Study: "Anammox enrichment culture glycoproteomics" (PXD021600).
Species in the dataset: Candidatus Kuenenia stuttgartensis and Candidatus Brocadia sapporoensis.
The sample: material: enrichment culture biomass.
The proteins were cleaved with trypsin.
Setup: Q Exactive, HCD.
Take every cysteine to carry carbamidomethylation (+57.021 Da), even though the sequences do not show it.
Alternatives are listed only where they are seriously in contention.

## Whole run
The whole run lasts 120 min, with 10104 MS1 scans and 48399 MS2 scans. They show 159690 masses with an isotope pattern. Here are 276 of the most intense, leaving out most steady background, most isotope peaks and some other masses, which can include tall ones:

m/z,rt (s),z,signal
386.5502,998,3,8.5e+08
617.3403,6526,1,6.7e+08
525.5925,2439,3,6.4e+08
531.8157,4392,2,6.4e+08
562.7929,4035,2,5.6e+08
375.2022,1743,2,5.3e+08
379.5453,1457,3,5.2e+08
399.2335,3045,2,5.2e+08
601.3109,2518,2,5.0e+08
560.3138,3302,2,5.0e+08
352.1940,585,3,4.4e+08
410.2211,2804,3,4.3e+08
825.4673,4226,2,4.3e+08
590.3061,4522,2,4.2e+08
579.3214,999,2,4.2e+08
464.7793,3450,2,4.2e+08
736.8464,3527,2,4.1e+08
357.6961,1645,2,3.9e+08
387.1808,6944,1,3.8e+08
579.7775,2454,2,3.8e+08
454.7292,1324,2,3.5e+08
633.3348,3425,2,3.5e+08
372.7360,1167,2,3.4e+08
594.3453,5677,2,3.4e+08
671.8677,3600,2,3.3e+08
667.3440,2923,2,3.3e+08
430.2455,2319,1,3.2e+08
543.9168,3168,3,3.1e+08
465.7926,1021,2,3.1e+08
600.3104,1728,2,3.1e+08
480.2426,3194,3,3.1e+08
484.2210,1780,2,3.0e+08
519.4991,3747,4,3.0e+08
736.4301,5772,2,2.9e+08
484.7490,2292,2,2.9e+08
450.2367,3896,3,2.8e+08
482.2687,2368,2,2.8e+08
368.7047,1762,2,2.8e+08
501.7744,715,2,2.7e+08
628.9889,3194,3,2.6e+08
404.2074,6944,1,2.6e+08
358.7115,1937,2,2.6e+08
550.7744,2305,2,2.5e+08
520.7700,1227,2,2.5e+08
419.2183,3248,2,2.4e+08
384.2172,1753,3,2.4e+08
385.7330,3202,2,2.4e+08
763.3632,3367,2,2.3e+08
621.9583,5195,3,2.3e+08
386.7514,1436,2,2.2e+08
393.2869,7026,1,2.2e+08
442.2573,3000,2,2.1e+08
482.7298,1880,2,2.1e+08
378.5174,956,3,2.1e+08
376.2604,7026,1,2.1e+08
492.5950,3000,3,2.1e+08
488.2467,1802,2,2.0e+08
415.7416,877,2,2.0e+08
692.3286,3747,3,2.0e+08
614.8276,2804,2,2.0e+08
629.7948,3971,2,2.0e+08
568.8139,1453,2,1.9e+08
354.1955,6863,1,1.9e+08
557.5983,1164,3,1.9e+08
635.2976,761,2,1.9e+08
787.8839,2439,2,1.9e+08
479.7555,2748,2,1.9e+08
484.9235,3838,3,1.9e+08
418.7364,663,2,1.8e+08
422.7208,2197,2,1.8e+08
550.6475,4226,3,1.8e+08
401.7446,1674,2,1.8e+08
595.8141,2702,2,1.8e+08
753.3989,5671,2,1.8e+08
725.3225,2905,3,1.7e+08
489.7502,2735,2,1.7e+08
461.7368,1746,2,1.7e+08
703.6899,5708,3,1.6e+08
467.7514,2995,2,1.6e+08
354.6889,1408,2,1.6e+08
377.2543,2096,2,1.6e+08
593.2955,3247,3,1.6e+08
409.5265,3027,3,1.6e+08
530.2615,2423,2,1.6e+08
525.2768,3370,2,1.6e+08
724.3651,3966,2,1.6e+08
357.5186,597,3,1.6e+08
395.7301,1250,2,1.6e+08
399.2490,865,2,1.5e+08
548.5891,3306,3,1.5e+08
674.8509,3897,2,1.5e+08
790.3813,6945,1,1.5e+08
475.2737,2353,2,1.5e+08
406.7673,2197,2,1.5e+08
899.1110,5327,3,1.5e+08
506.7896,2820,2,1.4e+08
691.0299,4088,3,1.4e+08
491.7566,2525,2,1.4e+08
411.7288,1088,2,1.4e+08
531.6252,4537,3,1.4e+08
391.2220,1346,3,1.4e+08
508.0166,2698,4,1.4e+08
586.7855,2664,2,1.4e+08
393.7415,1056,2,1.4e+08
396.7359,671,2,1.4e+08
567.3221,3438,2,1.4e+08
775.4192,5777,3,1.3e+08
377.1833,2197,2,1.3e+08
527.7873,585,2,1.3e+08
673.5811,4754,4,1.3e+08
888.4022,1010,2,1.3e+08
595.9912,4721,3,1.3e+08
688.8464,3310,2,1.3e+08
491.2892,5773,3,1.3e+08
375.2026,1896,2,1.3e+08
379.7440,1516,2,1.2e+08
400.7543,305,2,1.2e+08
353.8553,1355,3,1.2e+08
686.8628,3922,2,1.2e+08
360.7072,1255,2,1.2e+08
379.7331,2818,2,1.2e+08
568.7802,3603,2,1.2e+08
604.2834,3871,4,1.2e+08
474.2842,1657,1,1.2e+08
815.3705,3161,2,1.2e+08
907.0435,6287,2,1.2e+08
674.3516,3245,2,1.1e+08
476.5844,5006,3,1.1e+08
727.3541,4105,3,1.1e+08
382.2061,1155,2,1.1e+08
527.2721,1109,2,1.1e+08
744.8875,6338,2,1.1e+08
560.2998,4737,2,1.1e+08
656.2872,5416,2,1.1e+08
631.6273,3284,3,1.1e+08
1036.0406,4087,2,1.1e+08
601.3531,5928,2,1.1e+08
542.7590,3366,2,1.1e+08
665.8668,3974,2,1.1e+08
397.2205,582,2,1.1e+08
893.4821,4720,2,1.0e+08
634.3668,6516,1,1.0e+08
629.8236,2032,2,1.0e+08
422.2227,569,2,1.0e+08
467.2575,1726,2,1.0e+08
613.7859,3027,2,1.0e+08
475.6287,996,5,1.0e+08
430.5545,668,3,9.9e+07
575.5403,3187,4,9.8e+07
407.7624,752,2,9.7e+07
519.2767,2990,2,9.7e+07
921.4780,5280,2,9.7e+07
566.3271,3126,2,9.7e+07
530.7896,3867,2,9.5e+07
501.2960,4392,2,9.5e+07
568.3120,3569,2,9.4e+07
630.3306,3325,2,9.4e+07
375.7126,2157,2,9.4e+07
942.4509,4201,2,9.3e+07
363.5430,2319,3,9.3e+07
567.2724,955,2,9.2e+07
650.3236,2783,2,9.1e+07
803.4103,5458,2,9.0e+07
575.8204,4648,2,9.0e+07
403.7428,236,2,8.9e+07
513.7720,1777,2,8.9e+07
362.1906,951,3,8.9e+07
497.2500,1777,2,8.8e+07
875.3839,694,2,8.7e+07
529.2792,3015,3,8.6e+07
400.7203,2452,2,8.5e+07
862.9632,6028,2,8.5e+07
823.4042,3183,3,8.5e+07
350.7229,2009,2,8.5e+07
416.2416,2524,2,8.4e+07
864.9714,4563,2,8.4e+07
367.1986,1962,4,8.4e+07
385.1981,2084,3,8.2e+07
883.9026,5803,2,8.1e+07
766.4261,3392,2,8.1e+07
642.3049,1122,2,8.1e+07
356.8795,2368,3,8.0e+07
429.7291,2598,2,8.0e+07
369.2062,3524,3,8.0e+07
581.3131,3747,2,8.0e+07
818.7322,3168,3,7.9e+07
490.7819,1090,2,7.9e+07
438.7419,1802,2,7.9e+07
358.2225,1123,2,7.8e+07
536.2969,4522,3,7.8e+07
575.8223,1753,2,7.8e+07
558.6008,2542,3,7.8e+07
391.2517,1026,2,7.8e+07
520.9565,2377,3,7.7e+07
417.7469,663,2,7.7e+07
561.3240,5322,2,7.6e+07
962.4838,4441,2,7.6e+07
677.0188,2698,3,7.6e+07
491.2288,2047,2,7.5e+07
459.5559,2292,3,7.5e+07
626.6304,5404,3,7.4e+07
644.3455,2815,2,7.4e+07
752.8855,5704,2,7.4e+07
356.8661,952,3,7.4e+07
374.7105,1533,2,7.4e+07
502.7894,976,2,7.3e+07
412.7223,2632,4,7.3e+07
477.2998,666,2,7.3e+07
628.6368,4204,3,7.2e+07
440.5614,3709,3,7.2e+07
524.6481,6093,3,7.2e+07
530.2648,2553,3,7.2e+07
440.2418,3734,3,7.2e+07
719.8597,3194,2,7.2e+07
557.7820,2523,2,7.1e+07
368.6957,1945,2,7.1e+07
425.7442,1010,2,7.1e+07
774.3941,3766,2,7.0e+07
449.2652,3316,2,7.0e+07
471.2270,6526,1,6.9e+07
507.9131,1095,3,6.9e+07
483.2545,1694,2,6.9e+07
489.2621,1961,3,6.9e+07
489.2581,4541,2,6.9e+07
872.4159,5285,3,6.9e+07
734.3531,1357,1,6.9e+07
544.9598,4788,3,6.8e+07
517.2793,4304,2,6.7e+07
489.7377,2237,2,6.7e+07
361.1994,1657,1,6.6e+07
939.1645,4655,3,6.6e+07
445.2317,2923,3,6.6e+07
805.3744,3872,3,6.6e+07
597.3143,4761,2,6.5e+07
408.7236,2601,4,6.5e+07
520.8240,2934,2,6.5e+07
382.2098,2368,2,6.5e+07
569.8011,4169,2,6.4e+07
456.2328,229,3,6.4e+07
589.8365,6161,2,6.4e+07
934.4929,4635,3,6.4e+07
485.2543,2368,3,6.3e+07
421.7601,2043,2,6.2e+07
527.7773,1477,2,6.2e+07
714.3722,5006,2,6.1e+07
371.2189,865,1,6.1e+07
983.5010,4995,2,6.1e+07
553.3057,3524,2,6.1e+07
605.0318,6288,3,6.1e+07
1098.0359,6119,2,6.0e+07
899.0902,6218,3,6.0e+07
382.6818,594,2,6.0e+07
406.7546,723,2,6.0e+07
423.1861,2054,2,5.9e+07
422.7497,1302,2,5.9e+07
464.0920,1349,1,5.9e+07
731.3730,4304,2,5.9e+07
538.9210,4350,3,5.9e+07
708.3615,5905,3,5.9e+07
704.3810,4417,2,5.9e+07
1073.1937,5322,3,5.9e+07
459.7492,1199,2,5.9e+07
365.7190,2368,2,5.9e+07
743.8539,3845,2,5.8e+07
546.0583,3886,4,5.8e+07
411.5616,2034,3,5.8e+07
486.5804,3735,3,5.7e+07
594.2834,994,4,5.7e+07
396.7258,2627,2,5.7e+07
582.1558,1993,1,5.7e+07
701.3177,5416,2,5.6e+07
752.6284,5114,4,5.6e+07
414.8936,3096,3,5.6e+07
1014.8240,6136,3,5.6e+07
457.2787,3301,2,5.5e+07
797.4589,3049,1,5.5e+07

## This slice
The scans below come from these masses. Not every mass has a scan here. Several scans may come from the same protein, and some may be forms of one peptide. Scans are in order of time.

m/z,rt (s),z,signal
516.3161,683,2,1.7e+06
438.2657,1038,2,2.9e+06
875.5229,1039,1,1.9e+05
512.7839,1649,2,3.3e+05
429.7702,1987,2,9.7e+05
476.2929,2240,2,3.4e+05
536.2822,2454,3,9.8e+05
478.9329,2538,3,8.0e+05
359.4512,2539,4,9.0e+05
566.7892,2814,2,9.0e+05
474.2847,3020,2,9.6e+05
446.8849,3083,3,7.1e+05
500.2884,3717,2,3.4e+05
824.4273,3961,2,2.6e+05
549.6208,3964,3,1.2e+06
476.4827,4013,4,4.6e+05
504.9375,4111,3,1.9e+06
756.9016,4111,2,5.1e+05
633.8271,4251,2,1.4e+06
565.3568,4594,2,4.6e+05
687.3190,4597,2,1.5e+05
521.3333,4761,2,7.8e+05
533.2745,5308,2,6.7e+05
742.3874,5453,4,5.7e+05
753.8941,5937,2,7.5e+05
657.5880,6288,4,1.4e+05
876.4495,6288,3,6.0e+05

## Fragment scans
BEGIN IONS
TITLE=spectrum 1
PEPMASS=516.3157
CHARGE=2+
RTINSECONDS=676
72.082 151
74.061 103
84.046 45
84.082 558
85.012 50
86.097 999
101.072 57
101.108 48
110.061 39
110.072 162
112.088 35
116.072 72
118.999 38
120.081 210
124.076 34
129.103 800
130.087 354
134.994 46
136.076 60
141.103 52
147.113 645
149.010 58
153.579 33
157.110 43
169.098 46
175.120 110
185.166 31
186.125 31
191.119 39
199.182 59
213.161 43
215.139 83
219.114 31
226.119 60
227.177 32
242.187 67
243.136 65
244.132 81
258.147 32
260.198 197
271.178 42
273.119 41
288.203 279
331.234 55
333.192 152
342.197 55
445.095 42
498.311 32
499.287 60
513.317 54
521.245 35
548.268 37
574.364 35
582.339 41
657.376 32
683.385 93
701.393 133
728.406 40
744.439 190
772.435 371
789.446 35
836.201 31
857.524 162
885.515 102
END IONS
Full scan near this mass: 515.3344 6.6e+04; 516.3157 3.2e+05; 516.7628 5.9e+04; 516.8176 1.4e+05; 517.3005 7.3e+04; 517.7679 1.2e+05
Peak identities: 147.113 [y1 +K], 260.198 [y2 +L], 331.234 [y3 +A], 513.317 [b5], 701.393 [b7 +ST], 772.435 [b8 +A], 885.515 [b9 +L], 129.103 [y1-H2O], 130.087 [y1-NH3], 242.187 [y2-H2O], 582.339 [b6-H2O], 683.385 [b7-H2O], 342.197 [b7-H2O++], 744.439 [a8], 857.524 [a9], 226.119 [int ATA-H2O], 244.132 [int ATA], 74.061 [immonium T], 84.082 [immonium K-NH3], 86.097 [immonium L/I], 101.108 [immonium K], 112.088 [immonium R-NH3]
Matches:
#1 RIATASTALK [90%]

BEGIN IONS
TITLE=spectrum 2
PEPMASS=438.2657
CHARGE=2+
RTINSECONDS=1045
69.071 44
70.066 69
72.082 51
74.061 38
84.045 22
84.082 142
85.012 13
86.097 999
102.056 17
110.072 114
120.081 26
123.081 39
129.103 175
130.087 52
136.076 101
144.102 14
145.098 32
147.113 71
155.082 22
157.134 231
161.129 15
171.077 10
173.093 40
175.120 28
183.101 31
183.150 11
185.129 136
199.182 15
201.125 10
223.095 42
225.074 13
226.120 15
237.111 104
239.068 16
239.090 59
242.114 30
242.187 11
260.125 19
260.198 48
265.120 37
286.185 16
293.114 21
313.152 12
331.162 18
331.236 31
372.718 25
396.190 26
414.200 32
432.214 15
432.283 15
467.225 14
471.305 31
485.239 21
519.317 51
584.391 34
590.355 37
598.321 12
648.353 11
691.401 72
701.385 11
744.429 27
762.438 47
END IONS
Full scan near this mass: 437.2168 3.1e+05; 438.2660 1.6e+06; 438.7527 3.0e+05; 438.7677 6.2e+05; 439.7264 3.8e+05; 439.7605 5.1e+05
Against scan 1, the neutral mass is about 156.10 Da lighter. The peaks in common include scan 1's y1, y2 and y3.
Peak identities: 147.113 [y1 +K], 260.198 [y2 +L], 331.236 [y3 +A], 432.283 [y4 +T], 519.317 [y5 +S], 590.355 [y6 +A], 691.401 [y7 +T], 762.438 [y8 +A], 185.129 [b2 +IA], 129.103 [y1-H2O], 130.087 [y1-NH3], 242.187 [y2-H2O], 744.429 [y8-H2O], 372.718 [y8-H2O++], 598.321 [b7-H2O], 157.134 [a2], 145.098 [int AT-CO], 155.082 [int AT-H2O], 173.093 [int AT], 242.114 [int TAS-H2O], 260.125 [int TAS], 331.162 [int ATAS], 74.061 [immonium T], 84.082 [immonium K-NH3], 86.097 [immonium L/I]
Matches:
#1 IATASTALK [99%]

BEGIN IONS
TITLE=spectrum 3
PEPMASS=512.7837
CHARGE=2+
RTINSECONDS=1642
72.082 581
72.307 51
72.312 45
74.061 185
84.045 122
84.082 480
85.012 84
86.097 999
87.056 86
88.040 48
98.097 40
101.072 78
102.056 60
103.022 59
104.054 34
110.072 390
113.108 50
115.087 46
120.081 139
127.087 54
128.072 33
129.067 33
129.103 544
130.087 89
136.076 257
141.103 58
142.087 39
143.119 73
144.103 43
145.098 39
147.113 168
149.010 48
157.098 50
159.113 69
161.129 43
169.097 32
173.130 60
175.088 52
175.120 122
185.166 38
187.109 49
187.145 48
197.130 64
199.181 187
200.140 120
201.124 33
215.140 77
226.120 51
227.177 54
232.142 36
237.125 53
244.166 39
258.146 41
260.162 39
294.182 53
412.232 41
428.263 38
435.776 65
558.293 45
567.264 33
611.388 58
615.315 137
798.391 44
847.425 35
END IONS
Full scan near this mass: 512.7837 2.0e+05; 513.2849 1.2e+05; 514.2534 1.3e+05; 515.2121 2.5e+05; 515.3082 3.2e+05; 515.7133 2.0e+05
Peak identities: nothing assigned
Matches: no confident match

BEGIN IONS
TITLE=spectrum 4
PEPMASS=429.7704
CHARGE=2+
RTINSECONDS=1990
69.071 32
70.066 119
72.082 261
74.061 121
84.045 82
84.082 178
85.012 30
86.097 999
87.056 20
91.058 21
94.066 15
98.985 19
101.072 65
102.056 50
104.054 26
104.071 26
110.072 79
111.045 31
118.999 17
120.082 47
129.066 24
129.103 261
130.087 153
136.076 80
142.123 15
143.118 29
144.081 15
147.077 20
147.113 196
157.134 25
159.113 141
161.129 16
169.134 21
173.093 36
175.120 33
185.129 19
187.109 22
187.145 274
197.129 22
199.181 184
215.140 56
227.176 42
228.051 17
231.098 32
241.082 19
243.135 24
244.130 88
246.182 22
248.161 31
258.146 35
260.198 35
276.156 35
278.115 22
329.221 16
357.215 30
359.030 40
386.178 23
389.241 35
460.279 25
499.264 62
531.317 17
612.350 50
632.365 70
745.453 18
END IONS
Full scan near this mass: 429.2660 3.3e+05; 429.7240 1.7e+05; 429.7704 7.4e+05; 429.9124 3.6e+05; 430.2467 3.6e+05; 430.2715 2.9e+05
Peak identities: 147.113 [y1 +K], 276.156 [y2 +E], 389.241 [y3 +L], 460.279 [y4 +A], 531.317 [y5 +A], 632.365 [y6 +T], 745.453 [y7 +L], 227.176 [b2 +IL], 129.103 [y1-H2O], 130.087 [y1-NH3], 258.146 [y2-H2O], 199.181 [a2], 244.130 [int TAA], 357.215 [int LTAA], 74.061 [immonium T], 84.045 [immonium E-H2O], 84.082 [immonium K-NH3], 86.097 [immonium L/I], 102.056 [immonium E]
Matches:
#1 ILTAALEK [99%]

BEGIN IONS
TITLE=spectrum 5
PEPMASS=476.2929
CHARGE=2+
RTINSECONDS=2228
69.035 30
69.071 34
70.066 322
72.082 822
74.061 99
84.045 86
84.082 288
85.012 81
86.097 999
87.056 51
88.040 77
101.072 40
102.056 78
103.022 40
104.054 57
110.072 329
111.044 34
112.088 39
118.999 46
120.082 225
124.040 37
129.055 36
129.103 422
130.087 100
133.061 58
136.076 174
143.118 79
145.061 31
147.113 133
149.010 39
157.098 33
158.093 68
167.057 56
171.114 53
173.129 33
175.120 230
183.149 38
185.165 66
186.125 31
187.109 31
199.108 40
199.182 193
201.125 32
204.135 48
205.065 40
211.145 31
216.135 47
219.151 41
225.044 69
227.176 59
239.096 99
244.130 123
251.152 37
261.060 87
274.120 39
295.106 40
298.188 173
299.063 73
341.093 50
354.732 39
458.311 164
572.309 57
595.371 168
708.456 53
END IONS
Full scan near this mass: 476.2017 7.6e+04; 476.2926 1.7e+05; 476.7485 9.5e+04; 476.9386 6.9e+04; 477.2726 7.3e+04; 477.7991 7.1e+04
Peak identities: 175.120 [y1 +R], 458.311 [y4 +GLL], 595.371 [y5 +H], 298.188 [y5++], 708.456 [y6 +L], 354.732 [y6++], 145.061 [b2 +SG], 244.130 [b3 +V], 158.093 [y1-NH3], 216.135 [a3], 129.103 [int GV-CO], 143.118 [int GL-CO], 157.098 [int GV], 171.114 [int GL], 199.182 [int LL-CO], 227.176 [int LL], 251.152 [int LH], 72.082 [immonium V], 86.097 [immonium L/I], 110.072 [immonium H], 112.088 [immonium R-NH3]
Matches:
#1 SGVLHGLLR [99%]

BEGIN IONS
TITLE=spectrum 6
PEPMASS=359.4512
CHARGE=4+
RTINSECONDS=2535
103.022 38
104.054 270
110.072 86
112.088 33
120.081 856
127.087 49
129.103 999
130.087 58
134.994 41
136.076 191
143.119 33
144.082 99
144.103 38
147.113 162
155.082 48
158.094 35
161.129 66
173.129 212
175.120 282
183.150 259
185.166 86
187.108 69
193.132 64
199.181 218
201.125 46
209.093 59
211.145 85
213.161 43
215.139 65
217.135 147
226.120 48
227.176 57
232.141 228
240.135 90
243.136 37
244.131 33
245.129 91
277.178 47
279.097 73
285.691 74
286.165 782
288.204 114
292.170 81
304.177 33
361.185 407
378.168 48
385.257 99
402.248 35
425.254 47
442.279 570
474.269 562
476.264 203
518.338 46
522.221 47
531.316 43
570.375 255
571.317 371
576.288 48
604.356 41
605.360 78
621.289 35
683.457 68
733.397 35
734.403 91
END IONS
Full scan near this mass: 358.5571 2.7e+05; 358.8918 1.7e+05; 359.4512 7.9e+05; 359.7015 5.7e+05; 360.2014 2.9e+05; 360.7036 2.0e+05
Peak identities: 175.120 [y1 +R], 288.204 [y2 +L], 385.257 [y3 +P], 193.132 [y3++], 442.279 [y4 +G], 570.375 [y5 +K], 285.691 [y5++], 683.457 [y6 +I], 158.094 [y1-NH3], 425.254 [y4-NH3], 277.178 [y5-NH3++], 378.168 [int YDV], 522.221 [int DKYD], 104.054 [immonium M], 112.088 [immonium R-NH3], 136.076 [immonium Y]
Matches:
#1 MDKYDVIKGPLR [99%]

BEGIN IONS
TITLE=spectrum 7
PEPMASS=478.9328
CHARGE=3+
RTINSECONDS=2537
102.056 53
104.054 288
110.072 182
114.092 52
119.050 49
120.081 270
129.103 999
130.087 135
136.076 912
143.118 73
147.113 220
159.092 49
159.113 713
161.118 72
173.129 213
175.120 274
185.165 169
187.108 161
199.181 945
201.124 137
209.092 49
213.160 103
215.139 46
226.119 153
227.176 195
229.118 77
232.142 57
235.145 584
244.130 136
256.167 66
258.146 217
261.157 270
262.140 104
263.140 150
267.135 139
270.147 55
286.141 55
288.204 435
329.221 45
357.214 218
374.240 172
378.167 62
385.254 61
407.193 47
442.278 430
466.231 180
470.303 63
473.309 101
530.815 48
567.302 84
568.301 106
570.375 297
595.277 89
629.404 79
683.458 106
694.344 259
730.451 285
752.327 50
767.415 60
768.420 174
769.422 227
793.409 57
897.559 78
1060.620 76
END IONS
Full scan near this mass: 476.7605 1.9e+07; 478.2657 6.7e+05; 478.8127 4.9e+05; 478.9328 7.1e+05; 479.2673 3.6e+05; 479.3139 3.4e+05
Same neutral mass as scan 6, at another charge and at about the same time. Recurring here: scan 6's y1, y2, y3, y4, y5 and y6.
Peak identities: 175.120 [y1 +R], 288.204 [y2 +L], 385.254 [y3 +P], 442.278 [y4 +G], 570.375 [y5 +K], 683.458 [y6 +I], 897.559 [y8 +DV], 1060.620 [y9 +Y], 530.815 [y9++], 752.327 [b6], 378.167 [int YDV], 407.193 [int DKY], 104.054 [immonium M], 136.076 [immonium Y]
Matches:
#1 MDKYDVIKGPLR [99%]
Likely co-fragmented peptide: YVVEGFDK (2+), giving 147.113 [y1], 262.140 [y2], 263.140 [b2], 466.231 [y4], 595.277 [y5], 694.344 [y6], 793.409 [y7]

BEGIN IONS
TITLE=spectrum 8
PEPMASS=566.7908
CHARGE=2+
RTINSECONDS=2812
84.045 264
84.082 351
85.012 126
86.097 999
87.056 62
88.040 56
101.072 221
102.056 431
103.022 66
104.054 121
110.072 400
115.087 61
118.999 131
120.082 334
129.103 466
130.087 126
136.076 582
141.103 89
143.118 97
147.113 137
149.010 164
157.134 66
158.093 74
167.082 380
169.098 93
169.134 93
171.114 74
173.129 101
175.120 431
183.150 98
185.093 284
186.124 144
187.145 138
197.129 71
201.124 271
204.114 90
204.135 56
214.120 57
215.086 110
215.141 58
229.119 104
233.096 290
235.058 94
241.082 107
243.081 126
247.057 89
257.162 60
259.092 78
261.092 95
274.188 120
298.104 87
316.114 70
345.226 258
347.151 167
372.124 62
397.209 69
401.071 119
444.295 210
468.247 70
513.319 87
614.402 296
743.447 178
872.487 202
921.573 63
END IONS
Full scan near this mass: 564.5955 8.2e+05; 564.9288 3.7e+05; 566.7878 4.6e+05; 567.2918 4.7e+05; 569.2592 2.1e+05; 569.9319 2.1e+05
Peak identities: 175.120 [y1 +R], 274.188 [y2 +V], 345.226 [y3 +A], 444.295 [y4 +V], 614.402 [y6 +GL], 743.447 [y7 +E], 872.487 [y8 +E], 261.092 [b2 +EM], 158.093 [y1-NH3], 257.162 [y2-NH3], 243.081 [b2-H2O], 372.124 [b3-H2O], 102.056 [a1], 233.096 [a2], 298.104 [int EEG-H2O], 316.114 [int EEG], 84.045 [immonium E-H2O], 86.097 [immonium L/I], 104.054 [immonium M]
Matches:
#1 EMEEGLVAVR [99%]

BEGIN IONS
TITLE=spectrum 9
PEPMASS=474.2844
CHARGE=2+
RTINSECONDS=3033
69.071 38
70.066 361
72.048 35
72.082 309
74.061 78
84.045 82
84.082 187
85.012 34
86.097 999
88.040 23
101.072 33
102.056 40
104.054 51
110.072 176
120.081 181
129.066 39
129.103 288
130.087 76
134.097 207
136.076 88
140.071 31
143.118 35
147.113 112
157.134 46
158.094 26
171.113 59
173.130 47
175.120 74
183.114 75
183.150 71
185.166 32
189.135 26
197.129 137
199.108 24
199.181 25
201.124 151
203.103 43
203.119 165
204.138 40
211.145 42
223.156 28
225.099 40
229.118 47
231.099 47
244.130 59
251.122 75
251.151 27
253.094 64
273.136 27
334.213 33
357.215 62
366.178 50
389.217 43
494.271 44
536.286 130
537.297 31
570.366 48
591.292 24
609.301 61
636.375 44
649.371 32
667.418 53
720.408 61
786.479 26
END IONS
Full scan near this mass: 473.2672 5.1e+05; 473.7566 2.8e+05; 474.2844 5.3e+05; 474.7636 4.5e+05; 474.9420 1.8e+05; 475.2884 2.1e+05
Peak identities: 147.113 [y1 +K], 204.138 [y2 +G], 537.297 [y5 +SFV], 636.375 [y6 +V], 199.108 [b2 +TP], 129.103 [y1-H2O], 130.087 [y1-NH3], 74.061 [a1], 171.113 [a2], 183.150 [int PI-CO], 211.145 [int PI], 70.066 [immonium P], 72.082 [immonium V], 84.082 [immonium K-NH3], 86.097 [immonium L/I], 120.081 [immonium F]
Matches:
#1 TPIVSFVGK [95%]

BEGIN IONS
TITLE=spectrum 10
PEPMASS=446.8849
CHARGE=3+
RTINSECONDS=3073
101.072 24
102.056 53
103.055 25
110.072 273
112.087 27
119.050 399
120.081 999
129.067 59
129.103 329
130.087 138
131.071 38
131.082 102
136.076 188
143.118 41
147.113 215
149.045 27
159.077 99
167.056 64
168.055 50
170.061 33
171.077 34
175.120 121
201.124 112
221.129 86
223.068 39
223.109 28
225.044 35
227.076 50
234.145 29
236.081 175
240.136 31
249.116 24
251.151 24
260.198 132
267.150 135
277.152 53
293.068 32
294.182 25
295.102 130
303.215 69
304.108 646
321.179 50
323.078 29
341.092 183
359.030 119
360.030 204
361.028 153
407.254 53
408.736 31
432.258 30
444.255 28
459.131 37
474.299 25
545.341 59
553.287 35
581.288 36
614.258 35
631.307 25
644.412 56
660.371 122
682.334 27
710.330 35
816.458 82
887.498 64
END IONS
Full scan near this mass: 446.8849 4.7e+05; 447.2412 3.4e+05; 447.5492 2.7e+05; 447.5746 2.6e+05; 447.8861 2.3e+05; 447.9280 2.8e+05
Peak identities: 147.113 [y1 +K], 260.198 [y2 +L], 474.299 [y4 +VD], 129.103 [y1-H2O], 130.087 [y1-NH3], 110.072 [immonium H], 120.081 [immonium F], 136.076 [immonium Y]
Matches:
#1 TNSYHFDVDLK [90%]
Likely co-fragmented peptide: FFSAAGVDIEKR (3+), giving 175.120 [y1], 303.215 [y2], 432.258 [y3], 545.341 [y4], 660.371 [y5], 816.458 [y7], 887.498 [y8]

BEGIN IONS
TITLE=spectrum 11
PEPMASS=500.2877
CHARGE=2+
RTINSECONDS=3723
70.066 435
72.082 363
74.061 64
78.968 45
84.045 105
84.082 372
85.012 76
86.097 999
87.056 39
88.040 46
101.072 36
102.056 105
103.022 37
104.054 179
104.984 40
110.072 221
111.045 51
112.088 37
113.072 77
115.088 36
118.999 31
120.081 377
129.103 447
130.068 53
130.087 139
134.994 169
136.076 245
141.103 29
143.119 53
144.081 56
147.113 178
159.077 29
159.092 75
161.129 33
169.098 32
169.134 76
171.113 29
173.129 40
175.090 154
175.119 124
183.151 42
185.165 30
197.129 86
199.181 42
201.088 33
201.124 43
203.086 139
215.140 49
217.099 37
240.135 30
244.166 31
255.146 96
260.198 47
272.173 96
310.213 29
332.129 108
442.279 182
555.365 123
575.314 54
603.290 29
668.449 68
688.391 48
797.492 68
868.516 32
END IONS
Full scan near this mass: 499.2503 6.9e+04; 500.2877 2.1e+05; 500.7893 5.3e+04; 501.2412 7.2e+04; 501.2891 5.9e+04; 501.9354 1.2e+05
Peak identities: 175.119 [y1 +R], 272.173 [y2 +P], 442.279 [y4 +GI], 555.365 [y5 +L], 668.449 [y6 +I], 797.492 [y7 +E], 203.086 [b2 +MA], 332.129 [b3 +E], 255.146 [y2-NH3], 175.090 [a2], 70.066 [immonium P], 84.045 [immonium E-H2O], 86.097 [immonium L/I], 102.056 [immonium E], 104.054 [immonium M], 112.088 [immonium R-NH3]
Matches:
#1 MAEILGIPR [99%]

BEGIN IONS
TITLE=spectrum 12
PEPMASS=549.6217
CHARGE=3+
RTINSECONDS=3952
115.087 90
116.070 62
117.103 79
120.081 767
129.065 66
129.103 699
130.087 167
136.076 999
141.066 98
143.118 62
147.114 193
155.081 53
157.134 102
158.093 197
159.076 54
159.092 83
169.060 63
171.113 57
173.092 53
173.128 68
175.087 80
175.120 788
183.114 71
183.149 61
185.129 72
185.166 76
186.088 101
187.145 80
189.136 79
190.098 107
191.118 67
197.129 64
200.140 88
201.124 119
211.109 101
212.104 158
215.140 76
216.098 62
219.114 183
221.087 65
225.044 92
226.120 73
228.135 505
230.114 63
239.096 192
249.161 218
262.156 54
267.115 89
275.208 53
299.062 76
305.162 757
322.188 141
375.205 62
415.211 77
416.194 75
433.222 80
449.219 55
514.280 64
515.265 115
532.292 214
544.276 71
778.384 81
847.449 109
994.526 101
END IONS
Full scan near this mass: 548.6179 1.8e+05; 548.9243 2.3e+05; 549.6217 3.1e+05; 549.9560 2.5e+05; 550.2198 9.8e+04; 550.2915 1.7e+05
Peak identities: 147.114 [y1 +K], 275.208 [y2 +K], 847.449 [y7], 994.526 [y8 +F], 129.103 [y1-H2O], 130.087 [y1-NH3], 249.161 [a2], 212.104 [int GTA-H2O], 230.114 [int GTA], 120.081 [immonium F], 136.076 [immonium Y]
Matches:
#1 IYGTAFFTNEDLKK [60%]

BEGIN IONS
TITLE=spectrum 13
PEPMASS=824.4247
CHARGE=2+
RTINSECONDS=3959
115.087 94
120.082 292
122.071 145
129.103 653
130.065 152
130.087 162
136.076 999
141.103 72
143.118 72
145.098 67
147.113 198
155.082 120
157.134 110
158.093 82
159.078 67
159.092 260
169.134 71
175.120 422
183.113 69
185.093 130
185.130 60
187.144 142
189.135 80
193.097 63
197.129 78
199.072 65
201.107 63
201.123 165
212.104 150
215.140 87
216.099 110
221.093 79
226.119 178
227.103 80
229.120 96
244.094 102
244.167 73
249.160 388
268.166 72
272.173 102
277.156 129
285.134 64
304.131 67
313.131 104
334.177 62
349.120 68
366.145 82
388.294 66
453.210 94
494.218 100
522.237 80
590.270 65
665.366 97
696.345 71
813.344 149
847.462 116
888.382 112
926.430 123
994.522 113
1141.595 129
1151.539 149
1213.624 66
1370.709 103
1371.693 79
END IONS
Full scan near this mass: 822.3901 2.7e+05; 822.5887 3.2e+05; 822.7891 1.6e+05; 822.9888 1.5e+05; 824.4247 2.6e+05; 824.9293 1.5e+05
Peak identities: 147.113 [y1 +K], 388.294 [y3 +LK], 847.462 [y7], 994.522 [y8 +F], 1141.595 [y9 +F], 1370.709 [y12 +GTA], 277.156 [b2 +IY], 334.177 [b3 +G], 129.103 [y1-H2O], 130.087 [y1-NH3], 249.160 [a2], 120.082 [immonium F], 136.076 [immonium Y]
Matches:
#1 IYGTAFFTNEDLKK selected as M+1 [90%]

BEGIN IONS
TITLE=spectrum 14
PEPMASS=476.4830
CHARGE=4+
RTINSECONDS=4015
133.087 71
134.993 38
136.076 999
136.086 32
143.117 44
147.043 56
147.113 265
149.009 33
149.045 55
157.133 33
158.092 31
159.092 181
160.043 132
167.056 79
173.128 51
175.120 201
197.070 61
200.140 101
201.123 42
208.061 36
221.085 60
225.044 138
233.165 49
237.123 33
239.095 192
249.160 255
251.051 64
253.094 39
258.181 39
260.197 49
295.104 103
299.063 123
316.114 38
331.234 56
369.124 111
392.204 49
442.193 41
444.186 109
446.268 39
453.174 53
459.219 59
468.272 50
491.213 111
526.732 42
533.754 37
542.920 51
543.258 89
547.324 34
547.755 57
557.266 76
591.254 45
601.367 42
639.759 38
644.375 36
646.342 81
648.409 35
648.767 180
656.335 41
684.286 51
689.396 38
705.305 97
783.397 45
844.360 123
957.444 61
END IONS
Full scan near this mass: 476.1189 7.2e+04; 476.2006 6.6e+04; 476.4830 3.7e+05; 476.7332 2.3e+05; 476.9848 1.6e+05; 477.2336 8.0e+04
Peak identities: 147.113 [y1 +K], 260.197 [y2 +L], 331.234 [y3 +A], 646.342 [y6 +AED], 783.397 [y7 +H], 392.204 [y7++], 542.920 [y14+++], 533.754 [y9-H2O++], 249.160 [a2], 316.114 [int AED], 444.186 [int GRDD], 453.174 [int DHAE], 136.076 [immonium Y], 159.092 [immonium W], 543.258 [y14+++ isotope]
Matches:
#1 YIGRDDVWDHAEDALK [90%]

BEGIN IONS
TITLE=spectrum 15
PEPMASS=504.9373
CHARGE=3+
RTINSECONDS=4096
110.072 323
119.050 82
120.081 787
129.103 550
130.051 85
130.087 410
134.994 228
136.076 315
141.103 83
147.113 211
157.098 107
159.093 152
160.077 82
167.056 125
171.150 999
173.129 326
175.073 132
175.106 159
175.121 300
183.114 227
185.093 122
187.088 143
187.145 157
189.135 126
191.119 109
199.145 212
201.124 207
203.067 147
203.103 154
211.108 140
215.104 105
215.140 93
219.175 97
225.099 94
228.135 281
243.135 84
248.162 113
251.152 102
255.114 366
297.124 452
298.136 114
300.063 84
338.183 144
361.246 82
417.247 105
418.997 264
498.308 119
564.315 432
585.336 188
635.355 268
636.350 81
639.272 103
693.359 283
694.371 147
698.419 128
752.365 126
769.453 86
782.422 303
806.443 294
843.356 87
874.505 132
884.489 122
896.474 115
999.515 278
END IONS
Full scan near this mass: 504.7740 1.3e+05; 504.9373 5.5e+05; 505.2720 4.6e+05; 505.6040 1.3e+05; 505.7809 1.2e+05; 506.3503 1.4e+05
Peak identities: 147.113 [y1 +K], 248.162 [y2 +T], 361.246 [y3 +I], 498.308 [y4 +H], 585.336 [y5 +S], 698.419 [y6 +I], 769.453 [y7 +A], 884.489 [y8 +D], 999.515 [y9 +D], 199.145 [b2 +VV], 129.103 [y1-H2O], 130.087 [y1-NH3], 171.150 [a2], 338.183 [int ISH], 110.072 [immonium H]
Matches:
#1 VVDSIDDAISHITK [99%]

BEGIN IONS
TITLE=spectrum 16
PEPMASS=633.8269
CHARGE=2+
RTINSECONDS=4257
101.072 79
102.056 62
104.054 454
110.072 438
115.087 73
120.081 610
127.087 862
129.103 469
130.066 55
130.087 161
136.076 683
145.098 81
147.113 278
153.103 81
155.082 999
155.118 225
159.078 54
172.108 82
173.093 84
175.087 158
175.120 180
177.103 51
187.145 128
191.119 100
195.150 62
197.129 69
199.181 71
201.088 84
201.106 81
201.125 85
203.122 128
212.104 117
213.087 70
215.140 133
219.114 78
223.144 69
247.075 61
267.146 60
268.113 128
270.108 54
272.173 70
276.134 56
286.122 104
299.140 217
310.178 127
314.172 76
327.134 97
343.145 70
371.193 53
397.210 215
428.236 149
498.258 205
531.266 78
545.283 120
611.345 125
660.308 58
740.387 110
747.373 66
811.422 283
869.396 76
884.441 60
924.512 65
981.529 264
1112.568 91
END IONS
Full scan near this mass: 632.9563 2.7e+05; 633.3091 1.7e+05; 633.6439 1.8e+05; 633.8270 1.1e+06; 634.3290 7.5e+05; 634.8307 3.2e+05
Peak identities: 147.113 [y1 +K], 310.178 [y2 +Y], 397.210 [y3 +S], 498.258 [y4 +T], 611.345 [y5 +L], 740.387 [y6 +E], 811.422 [y7 +A], 924.512 [y8 +L], 981.529 [y9 +G], 1112.568 [y10 +M], 155.082 [b2 +GP], 286.122 [b3 +M], 343.145 [b4 +G], 129.103 [y1-H2O], 130.087 [y1-NH3], 268.113 [b3-H2O], 127.087 [a2], 173.093 [int AE-CO], 187.145 [int LT-CO], 197.129 [int LT-H2O], 201.088 [int AE], 215.140 [int LT], 314.172 [int LAE], 371.193 [int GLAE], 102.056 [immonium E], 104.054 [immonium M], 136.076 [immonium Y]
Matches:
#1 GPMGLAELTSYK [99%]

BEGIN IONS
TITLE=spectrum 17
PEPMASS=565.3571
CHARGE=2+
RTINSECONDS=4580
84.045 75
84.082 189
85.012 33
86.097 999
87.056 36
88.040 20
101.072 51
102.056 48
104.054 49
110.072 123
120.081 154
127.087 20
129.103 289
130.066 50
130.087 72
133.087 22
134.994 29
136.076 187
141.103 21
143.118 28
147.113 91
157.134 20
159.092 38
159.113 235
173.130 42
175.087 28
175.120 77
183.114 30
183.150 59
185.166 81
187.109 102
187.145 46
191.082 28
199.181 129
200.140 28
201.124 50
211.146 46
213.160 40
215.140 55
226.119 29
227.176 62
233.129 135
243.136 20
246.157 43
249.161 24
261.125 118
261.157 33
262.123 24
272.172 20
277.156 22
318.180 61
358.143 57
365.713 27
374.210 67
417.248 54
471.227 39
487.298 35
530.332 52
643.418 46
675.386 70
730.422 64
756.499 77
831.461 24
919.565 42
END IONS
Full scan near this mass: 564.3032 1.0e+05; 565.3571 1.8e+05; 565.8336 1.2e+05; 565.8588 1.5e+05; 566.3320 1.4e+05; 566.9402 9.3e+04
Peak identities: 147.113 [y1 +K], 261.157 [y2 +N], 318.180 [y3 +G], 417.248 [y4 +V], 530.332 [y5 +I], 643.418 [y6 +L], 756.499 [y7 +L], 919.565 [y8 +Y], 211.146 [b2 +IP], 374.210 [b3 +Y], 487.298 [b4 +L], 129.103 [y1-H2O], 130.087 [y1-NH3], 183.150 [a2], 84.082 [immonium K-NH3], 86.097 [immonium L/I], 87.056 [immonium N], 136.076 [immonium Y]
Matches:
#1 IPYLLIVGNK [99%]

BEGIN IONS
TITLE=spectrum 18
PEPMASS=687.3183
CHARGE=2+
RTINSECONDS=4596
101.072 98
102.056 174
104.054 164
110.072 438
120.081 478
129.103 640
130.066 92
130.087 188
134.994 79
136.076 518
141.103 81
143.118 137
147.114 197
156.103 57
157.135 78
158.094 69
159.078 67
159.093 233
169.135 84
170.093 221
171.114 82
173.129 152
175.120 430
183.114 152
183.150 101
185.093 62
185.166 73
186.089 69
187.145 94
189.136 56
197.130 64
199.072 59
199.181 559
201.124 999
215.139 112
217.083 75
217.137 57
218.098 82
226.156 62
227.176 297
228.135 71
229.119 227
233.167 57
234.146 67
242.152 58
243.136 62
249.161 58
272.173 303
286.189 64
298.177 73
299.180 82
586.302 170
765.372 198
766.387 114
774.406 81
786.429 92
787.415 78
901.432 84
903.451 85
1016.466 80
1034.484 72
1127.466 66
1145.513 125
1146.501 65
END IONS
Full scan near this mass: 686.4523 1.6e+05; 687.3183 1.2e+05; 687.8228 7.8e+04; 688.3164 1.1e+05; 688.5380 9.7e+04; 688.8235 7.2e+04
Peak identities: 189.136 [y1 +R(+14.02)], 586.302 [y4 +SFY], 786.429 [y6 +TV], 901.432 [y7 +D], 1016.466 [y8 +D], 1145.513 [y9 +E], 229.119 [b2 +DI], 201.124 [a2], 102.056 [immonium E], 120.081 [immonium F], 136.076 [immonium Y]
Matches:
#1 DIEDDTVSFYR(+14.02) [50%]

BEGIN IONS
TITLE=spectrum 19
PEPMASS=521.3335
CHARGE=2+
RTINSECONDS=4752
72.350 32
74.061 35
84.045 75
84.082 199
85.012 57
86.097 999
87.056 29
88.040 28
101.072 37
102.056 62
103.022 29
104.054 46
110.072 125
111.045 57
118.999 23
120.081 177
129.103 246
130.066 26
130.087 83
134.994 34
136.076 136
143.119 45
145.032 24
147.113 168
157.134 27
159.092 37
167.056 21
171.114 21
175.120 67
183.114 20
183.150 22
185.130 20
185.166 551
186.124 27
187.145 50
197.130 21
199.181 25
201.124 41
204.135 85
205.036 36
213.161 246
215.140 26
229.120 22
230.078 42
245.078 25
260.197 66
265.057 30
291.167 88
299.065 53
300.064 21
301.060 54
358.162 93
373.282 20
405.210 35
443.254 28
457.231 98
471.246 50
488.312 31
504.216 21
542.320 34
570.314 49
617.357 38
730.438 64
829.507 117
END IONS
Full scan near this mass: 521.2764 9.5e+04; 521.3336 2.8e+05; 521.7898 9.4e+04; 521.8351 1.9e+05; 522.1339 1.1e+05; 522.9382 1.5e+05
Peak identities: 147.113 [y1 +K], 260.197 [y2 +I], 373.282 [y3 +I], 488.312 [y4 +D], 617.357 [y5 +E], 730.438 [y6 +L], 829.507 [y7 +V], 213.161 [b2 +VI], 129.103 [y1-H2O], 130.087 [y1-NH3], 185.166 [a2], 201.124 [int DI-CO], 229.120 [int DI], 245.078 [int ED], 358.162 [int LED], 457.231 [int VLED], 471.246 [int LEDI], 84.045 [immonium E-H2O], 84.082 [immonium K-NH3], 86.097 [immonium L/I], 88.040 [immonium D], 102.056 [immonium E]
Matches:
#1 VIVLEDIIK [99%]

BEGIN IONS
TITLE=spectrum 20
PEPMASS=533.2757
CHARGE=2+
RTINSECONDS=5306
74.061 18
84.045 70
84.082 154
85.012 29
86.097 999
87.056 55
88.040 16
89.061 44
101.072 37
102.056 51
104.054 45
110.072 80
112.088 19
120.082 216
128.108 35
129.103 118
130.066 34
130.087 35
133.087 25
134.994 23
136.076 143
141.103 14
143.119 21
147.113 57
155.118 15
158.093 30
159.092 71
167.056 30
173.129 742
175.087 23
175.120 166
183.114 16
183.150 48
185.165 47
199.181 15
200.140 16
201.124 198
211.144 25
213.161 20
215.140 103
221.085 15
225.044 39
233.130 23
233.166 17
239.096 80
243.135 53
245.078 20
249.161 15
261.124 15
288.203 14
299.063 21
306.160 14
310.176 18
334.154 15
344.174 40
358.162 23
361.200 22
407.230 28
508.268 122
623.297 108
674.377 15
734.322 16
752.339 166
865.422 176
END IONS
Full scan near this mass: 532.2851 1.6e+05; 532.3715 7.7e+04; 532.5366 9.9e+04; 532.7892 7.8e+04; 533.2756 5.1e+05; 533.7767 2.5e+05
Peak identities: 175.120 [y1 +R], 361.200 [y2 +W], 508.268 [y3 +F], 623.297 [y4 +D], 752.339 [y5 +E], 865.422 [y6 +I], 201.124 [b2 +SI], 158.093 [y1-NH3], 344.174 [y2-NH3], 734.322 [y5-H2O], 183.114 [b2-H2O], 173.129 [a2], 215.140 [int IE-CO], 243.135 [int IE], 245.078 [int ED], 306.160 [int FW-CO], 334.154 [int FW], 358.162 [int IED], 84.045 [immonium E-H2O], 86.097 [immonium L/I], 88.040 [immonium D], 102.056 [immonium E], 112.088 [immonium R-NH3], 120.082 [immonium F], 159.092 [immonium W]
Matches:
#1 SIIEDFWR [99%]

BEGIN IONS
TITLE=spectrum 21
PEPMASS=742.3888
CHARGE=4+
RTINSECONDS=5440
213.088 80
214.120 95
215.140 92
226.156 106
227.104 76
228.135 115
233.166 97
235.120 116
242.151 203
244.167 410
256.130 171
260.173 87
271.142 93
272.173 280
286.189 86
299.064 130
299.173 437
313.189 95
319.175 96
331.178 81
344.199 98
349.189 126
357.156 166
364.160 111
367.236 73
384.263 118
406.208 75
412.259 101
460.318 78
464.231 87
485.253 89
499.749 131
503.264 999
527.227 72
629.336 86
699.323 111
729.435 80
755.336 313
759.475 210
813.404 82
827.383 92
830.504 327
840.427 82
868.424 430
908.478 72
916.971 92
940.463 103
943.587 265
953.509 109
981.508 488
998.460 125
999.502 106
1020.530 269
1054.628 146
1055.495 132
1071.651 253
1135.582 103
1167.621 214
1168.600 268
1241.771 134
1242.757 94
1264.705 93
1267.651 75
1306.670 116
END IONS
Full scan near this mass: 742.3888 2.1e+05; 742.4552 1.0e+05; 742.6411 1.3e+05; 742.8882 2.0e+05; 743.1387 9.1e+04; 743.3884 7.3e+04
Peak identities: 244.167 [y2 +PK], 1264.705 [y11], 1020.530 [y18++], 228.135 [b2 +VQ], 813.404 [b7], 464.231 [b8++ +N], 499.749 [b9++ +A], 226.156 [y2-H2O]
Matches:
#1 VQRPATCNAMETMLVHENIAPVFLPK [45%]

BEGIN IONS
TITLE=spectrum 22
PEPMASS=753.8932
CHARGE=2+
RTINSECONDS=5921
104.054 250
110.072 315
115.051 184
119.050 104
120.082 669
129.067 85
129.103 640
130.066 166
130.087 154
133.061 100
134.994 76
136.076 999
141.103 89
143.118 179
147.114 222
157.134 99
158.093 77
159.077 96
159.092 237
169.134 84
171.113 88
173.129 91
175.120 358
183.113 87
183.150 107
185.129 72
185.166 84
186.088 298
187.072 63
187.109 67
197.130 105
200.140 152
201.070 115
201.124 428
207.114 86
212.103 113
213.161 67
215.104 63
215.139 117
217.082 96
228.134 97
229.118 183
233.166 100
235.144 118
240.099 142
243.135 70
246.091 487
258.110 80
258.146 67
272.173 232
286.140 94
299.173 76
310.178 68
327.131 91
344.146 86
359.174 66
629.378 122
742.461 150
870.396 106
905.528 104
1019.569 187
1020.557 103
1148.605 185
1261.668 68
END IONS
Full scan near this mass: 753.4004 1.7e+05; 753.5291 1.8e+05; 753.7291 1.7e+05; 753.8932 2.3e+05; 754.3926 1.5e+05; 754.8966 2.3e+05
Peak identities: 175.120 [y1 +R], 629.378 [y5], 742.461 [y6 +I], 905.528 [y7 +Y], 1019.569 [y8 +N], 1148.605 [y9 +E], 1261.668 [y10 +I], 246.091 [b2 +MN], 359.174 [b3 +I], 158.093 [y1-NH3], 104.054 [immonium M], 136.076 [immonium Y]
Matches:
#1 MNIENYINQIVR [99%]

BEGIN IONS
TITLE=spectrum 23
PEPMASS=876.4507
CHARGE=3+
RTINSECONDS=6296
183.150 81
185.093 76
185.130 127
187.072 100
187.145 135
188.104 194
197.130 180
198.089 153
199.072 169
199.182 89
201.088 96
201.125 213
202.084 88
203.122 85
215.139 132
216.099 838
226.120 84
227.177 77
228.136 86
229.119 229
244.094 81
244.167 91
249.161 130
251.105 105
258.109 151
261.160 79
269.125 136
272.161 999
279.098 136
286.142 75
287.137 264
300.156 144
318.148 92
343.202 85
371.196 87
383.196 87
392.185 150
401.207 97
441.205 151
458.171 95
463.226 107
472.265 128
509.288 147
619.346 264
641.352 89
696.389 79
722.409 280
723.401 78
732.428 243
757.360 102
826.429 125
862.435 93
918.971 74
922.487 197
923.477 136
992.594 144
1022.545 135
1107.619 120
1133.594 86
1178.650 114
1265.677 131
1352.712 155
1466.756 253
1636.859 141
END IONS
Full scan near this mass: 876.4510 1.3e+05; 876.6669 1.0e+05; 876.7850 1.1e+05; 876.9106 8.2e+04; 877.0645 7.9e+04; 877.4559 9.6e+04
Peak identities: 619.346 [y5], 732.428 [y6 +L], 992.594 [y8 +FI], 1107.619 [y9 +D], 1178.650 [y10 +A], 1265.677 [y11 +S], 1352.712 [y12 +S], 1466.756 [y13 +N], 1636.859 [y15 +GI], 918.971 [y17++ +AE], 216.099 [b2 +NT], 287.137 [b3 +A], 862.435 [b8], 198.089 [b2-H2O], 199.072 [b2-NH3], 269.125 [b3-H2O], 383.196 [b4-NH3], 188.104 [a2], 258.109 [int AEG], 300.156 [int ALD], 371.196 [int IAEG], 392.185 [int LDY], 401.207 [int TALD]
Matches:
#1 NTALDYIAEGINSSADFILTENKK [99%]

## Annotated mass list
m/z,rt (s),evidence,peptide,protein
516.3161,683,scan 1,RIATASTALK,proA
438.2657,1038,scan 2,IATASTALK,proA
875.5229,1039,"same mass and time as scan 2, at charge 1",IATASTALK,proA
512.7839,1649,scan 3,unknown,-
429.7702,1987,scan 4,ILTAALEK,proA
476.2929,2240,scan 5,SGVLHGLLR,thrS
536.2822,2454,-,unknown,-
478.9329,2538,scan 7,MDKYDVIKGPLR,rplW
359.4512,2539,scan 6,MDKYDVIKGPLR,rplW
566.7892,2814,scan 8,EMEEGLVAVR,thrS
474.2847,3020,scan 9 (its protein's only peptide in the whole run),TPIVSFVGK,mobB (rests on one peptide)
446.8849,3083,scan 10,TNSYHFDVDLK,rplW
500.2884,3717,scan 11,MAEILGIPR,atoC
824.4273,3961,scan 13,IYGTAFFTNEDLKK selected as M+1,thrS
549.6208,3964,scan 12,IYGTAFFTNEDLKK (uncertain),"thrS, if the peptide is right"
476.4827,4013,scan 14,YIGRDDVWDHAEDALK,thrS
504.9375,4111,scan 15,VVDSIDDAISHITK,proA
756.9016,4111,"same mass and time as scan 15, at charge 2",VVDSIDDAISHITK,proA
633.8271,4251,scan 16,GPMGLAELTSYK,proA
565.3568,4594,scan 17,IPYLLIVGNK,thrS
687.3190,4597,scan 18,DIEDDTVSFYR(+14.02) (only a guess),"thrS, if the peptide is right"
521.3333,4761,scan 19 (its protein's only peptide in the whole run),VIVLEDIIK,PIN domain-containing protein (Q1PVZ3) (rests on one peptide)
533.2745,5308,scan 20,SIIEDFWR,thrS
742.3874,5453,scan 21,VQRPATCNAMETMLVHENIAPVFLPK (only a guess),"proA, if the peptide is right"
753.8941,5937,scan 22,MNIENYINQIVR,proA
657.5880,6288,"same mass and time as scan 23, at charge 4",NTALDYIAEGINSSADFILTENKK,proA
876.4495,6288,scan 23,NTALDYIAEGINSSADFILTENKK,proA

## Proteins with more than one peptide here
- Scans 1, 2, 4, 15, 16, 22 and 23: 7 peptides of Gamma-glutamyl phosphate reductase (proA, A0A2C9CDK8, Kuenenia stuttgartiensis). These scans cover residues 1-12, 20-53, 163-170, 323-336 and 396-407 of its 418 residues. Scan 21 may belong here too.
- Scans 5, 8, 13, 14, 17 and 20: 6 peptides of Threonine--tRNA ligase (thrS, Q1Q401, Kuenenia stuttgartiensis). These scans cover residues 216-229, 274-281, 367-375, 431-446 and 594-613 of its 640 residues. Scans 12 and 18 may belong here too.
- Scans 6, 7 and 10: 2 peptides of Large ribosomal subunit protein uL23 (rplW, Q1Q136, Kuenenia stuttgartiensis). These scans cover residues 1-12 and 23-33 of its 93 residues.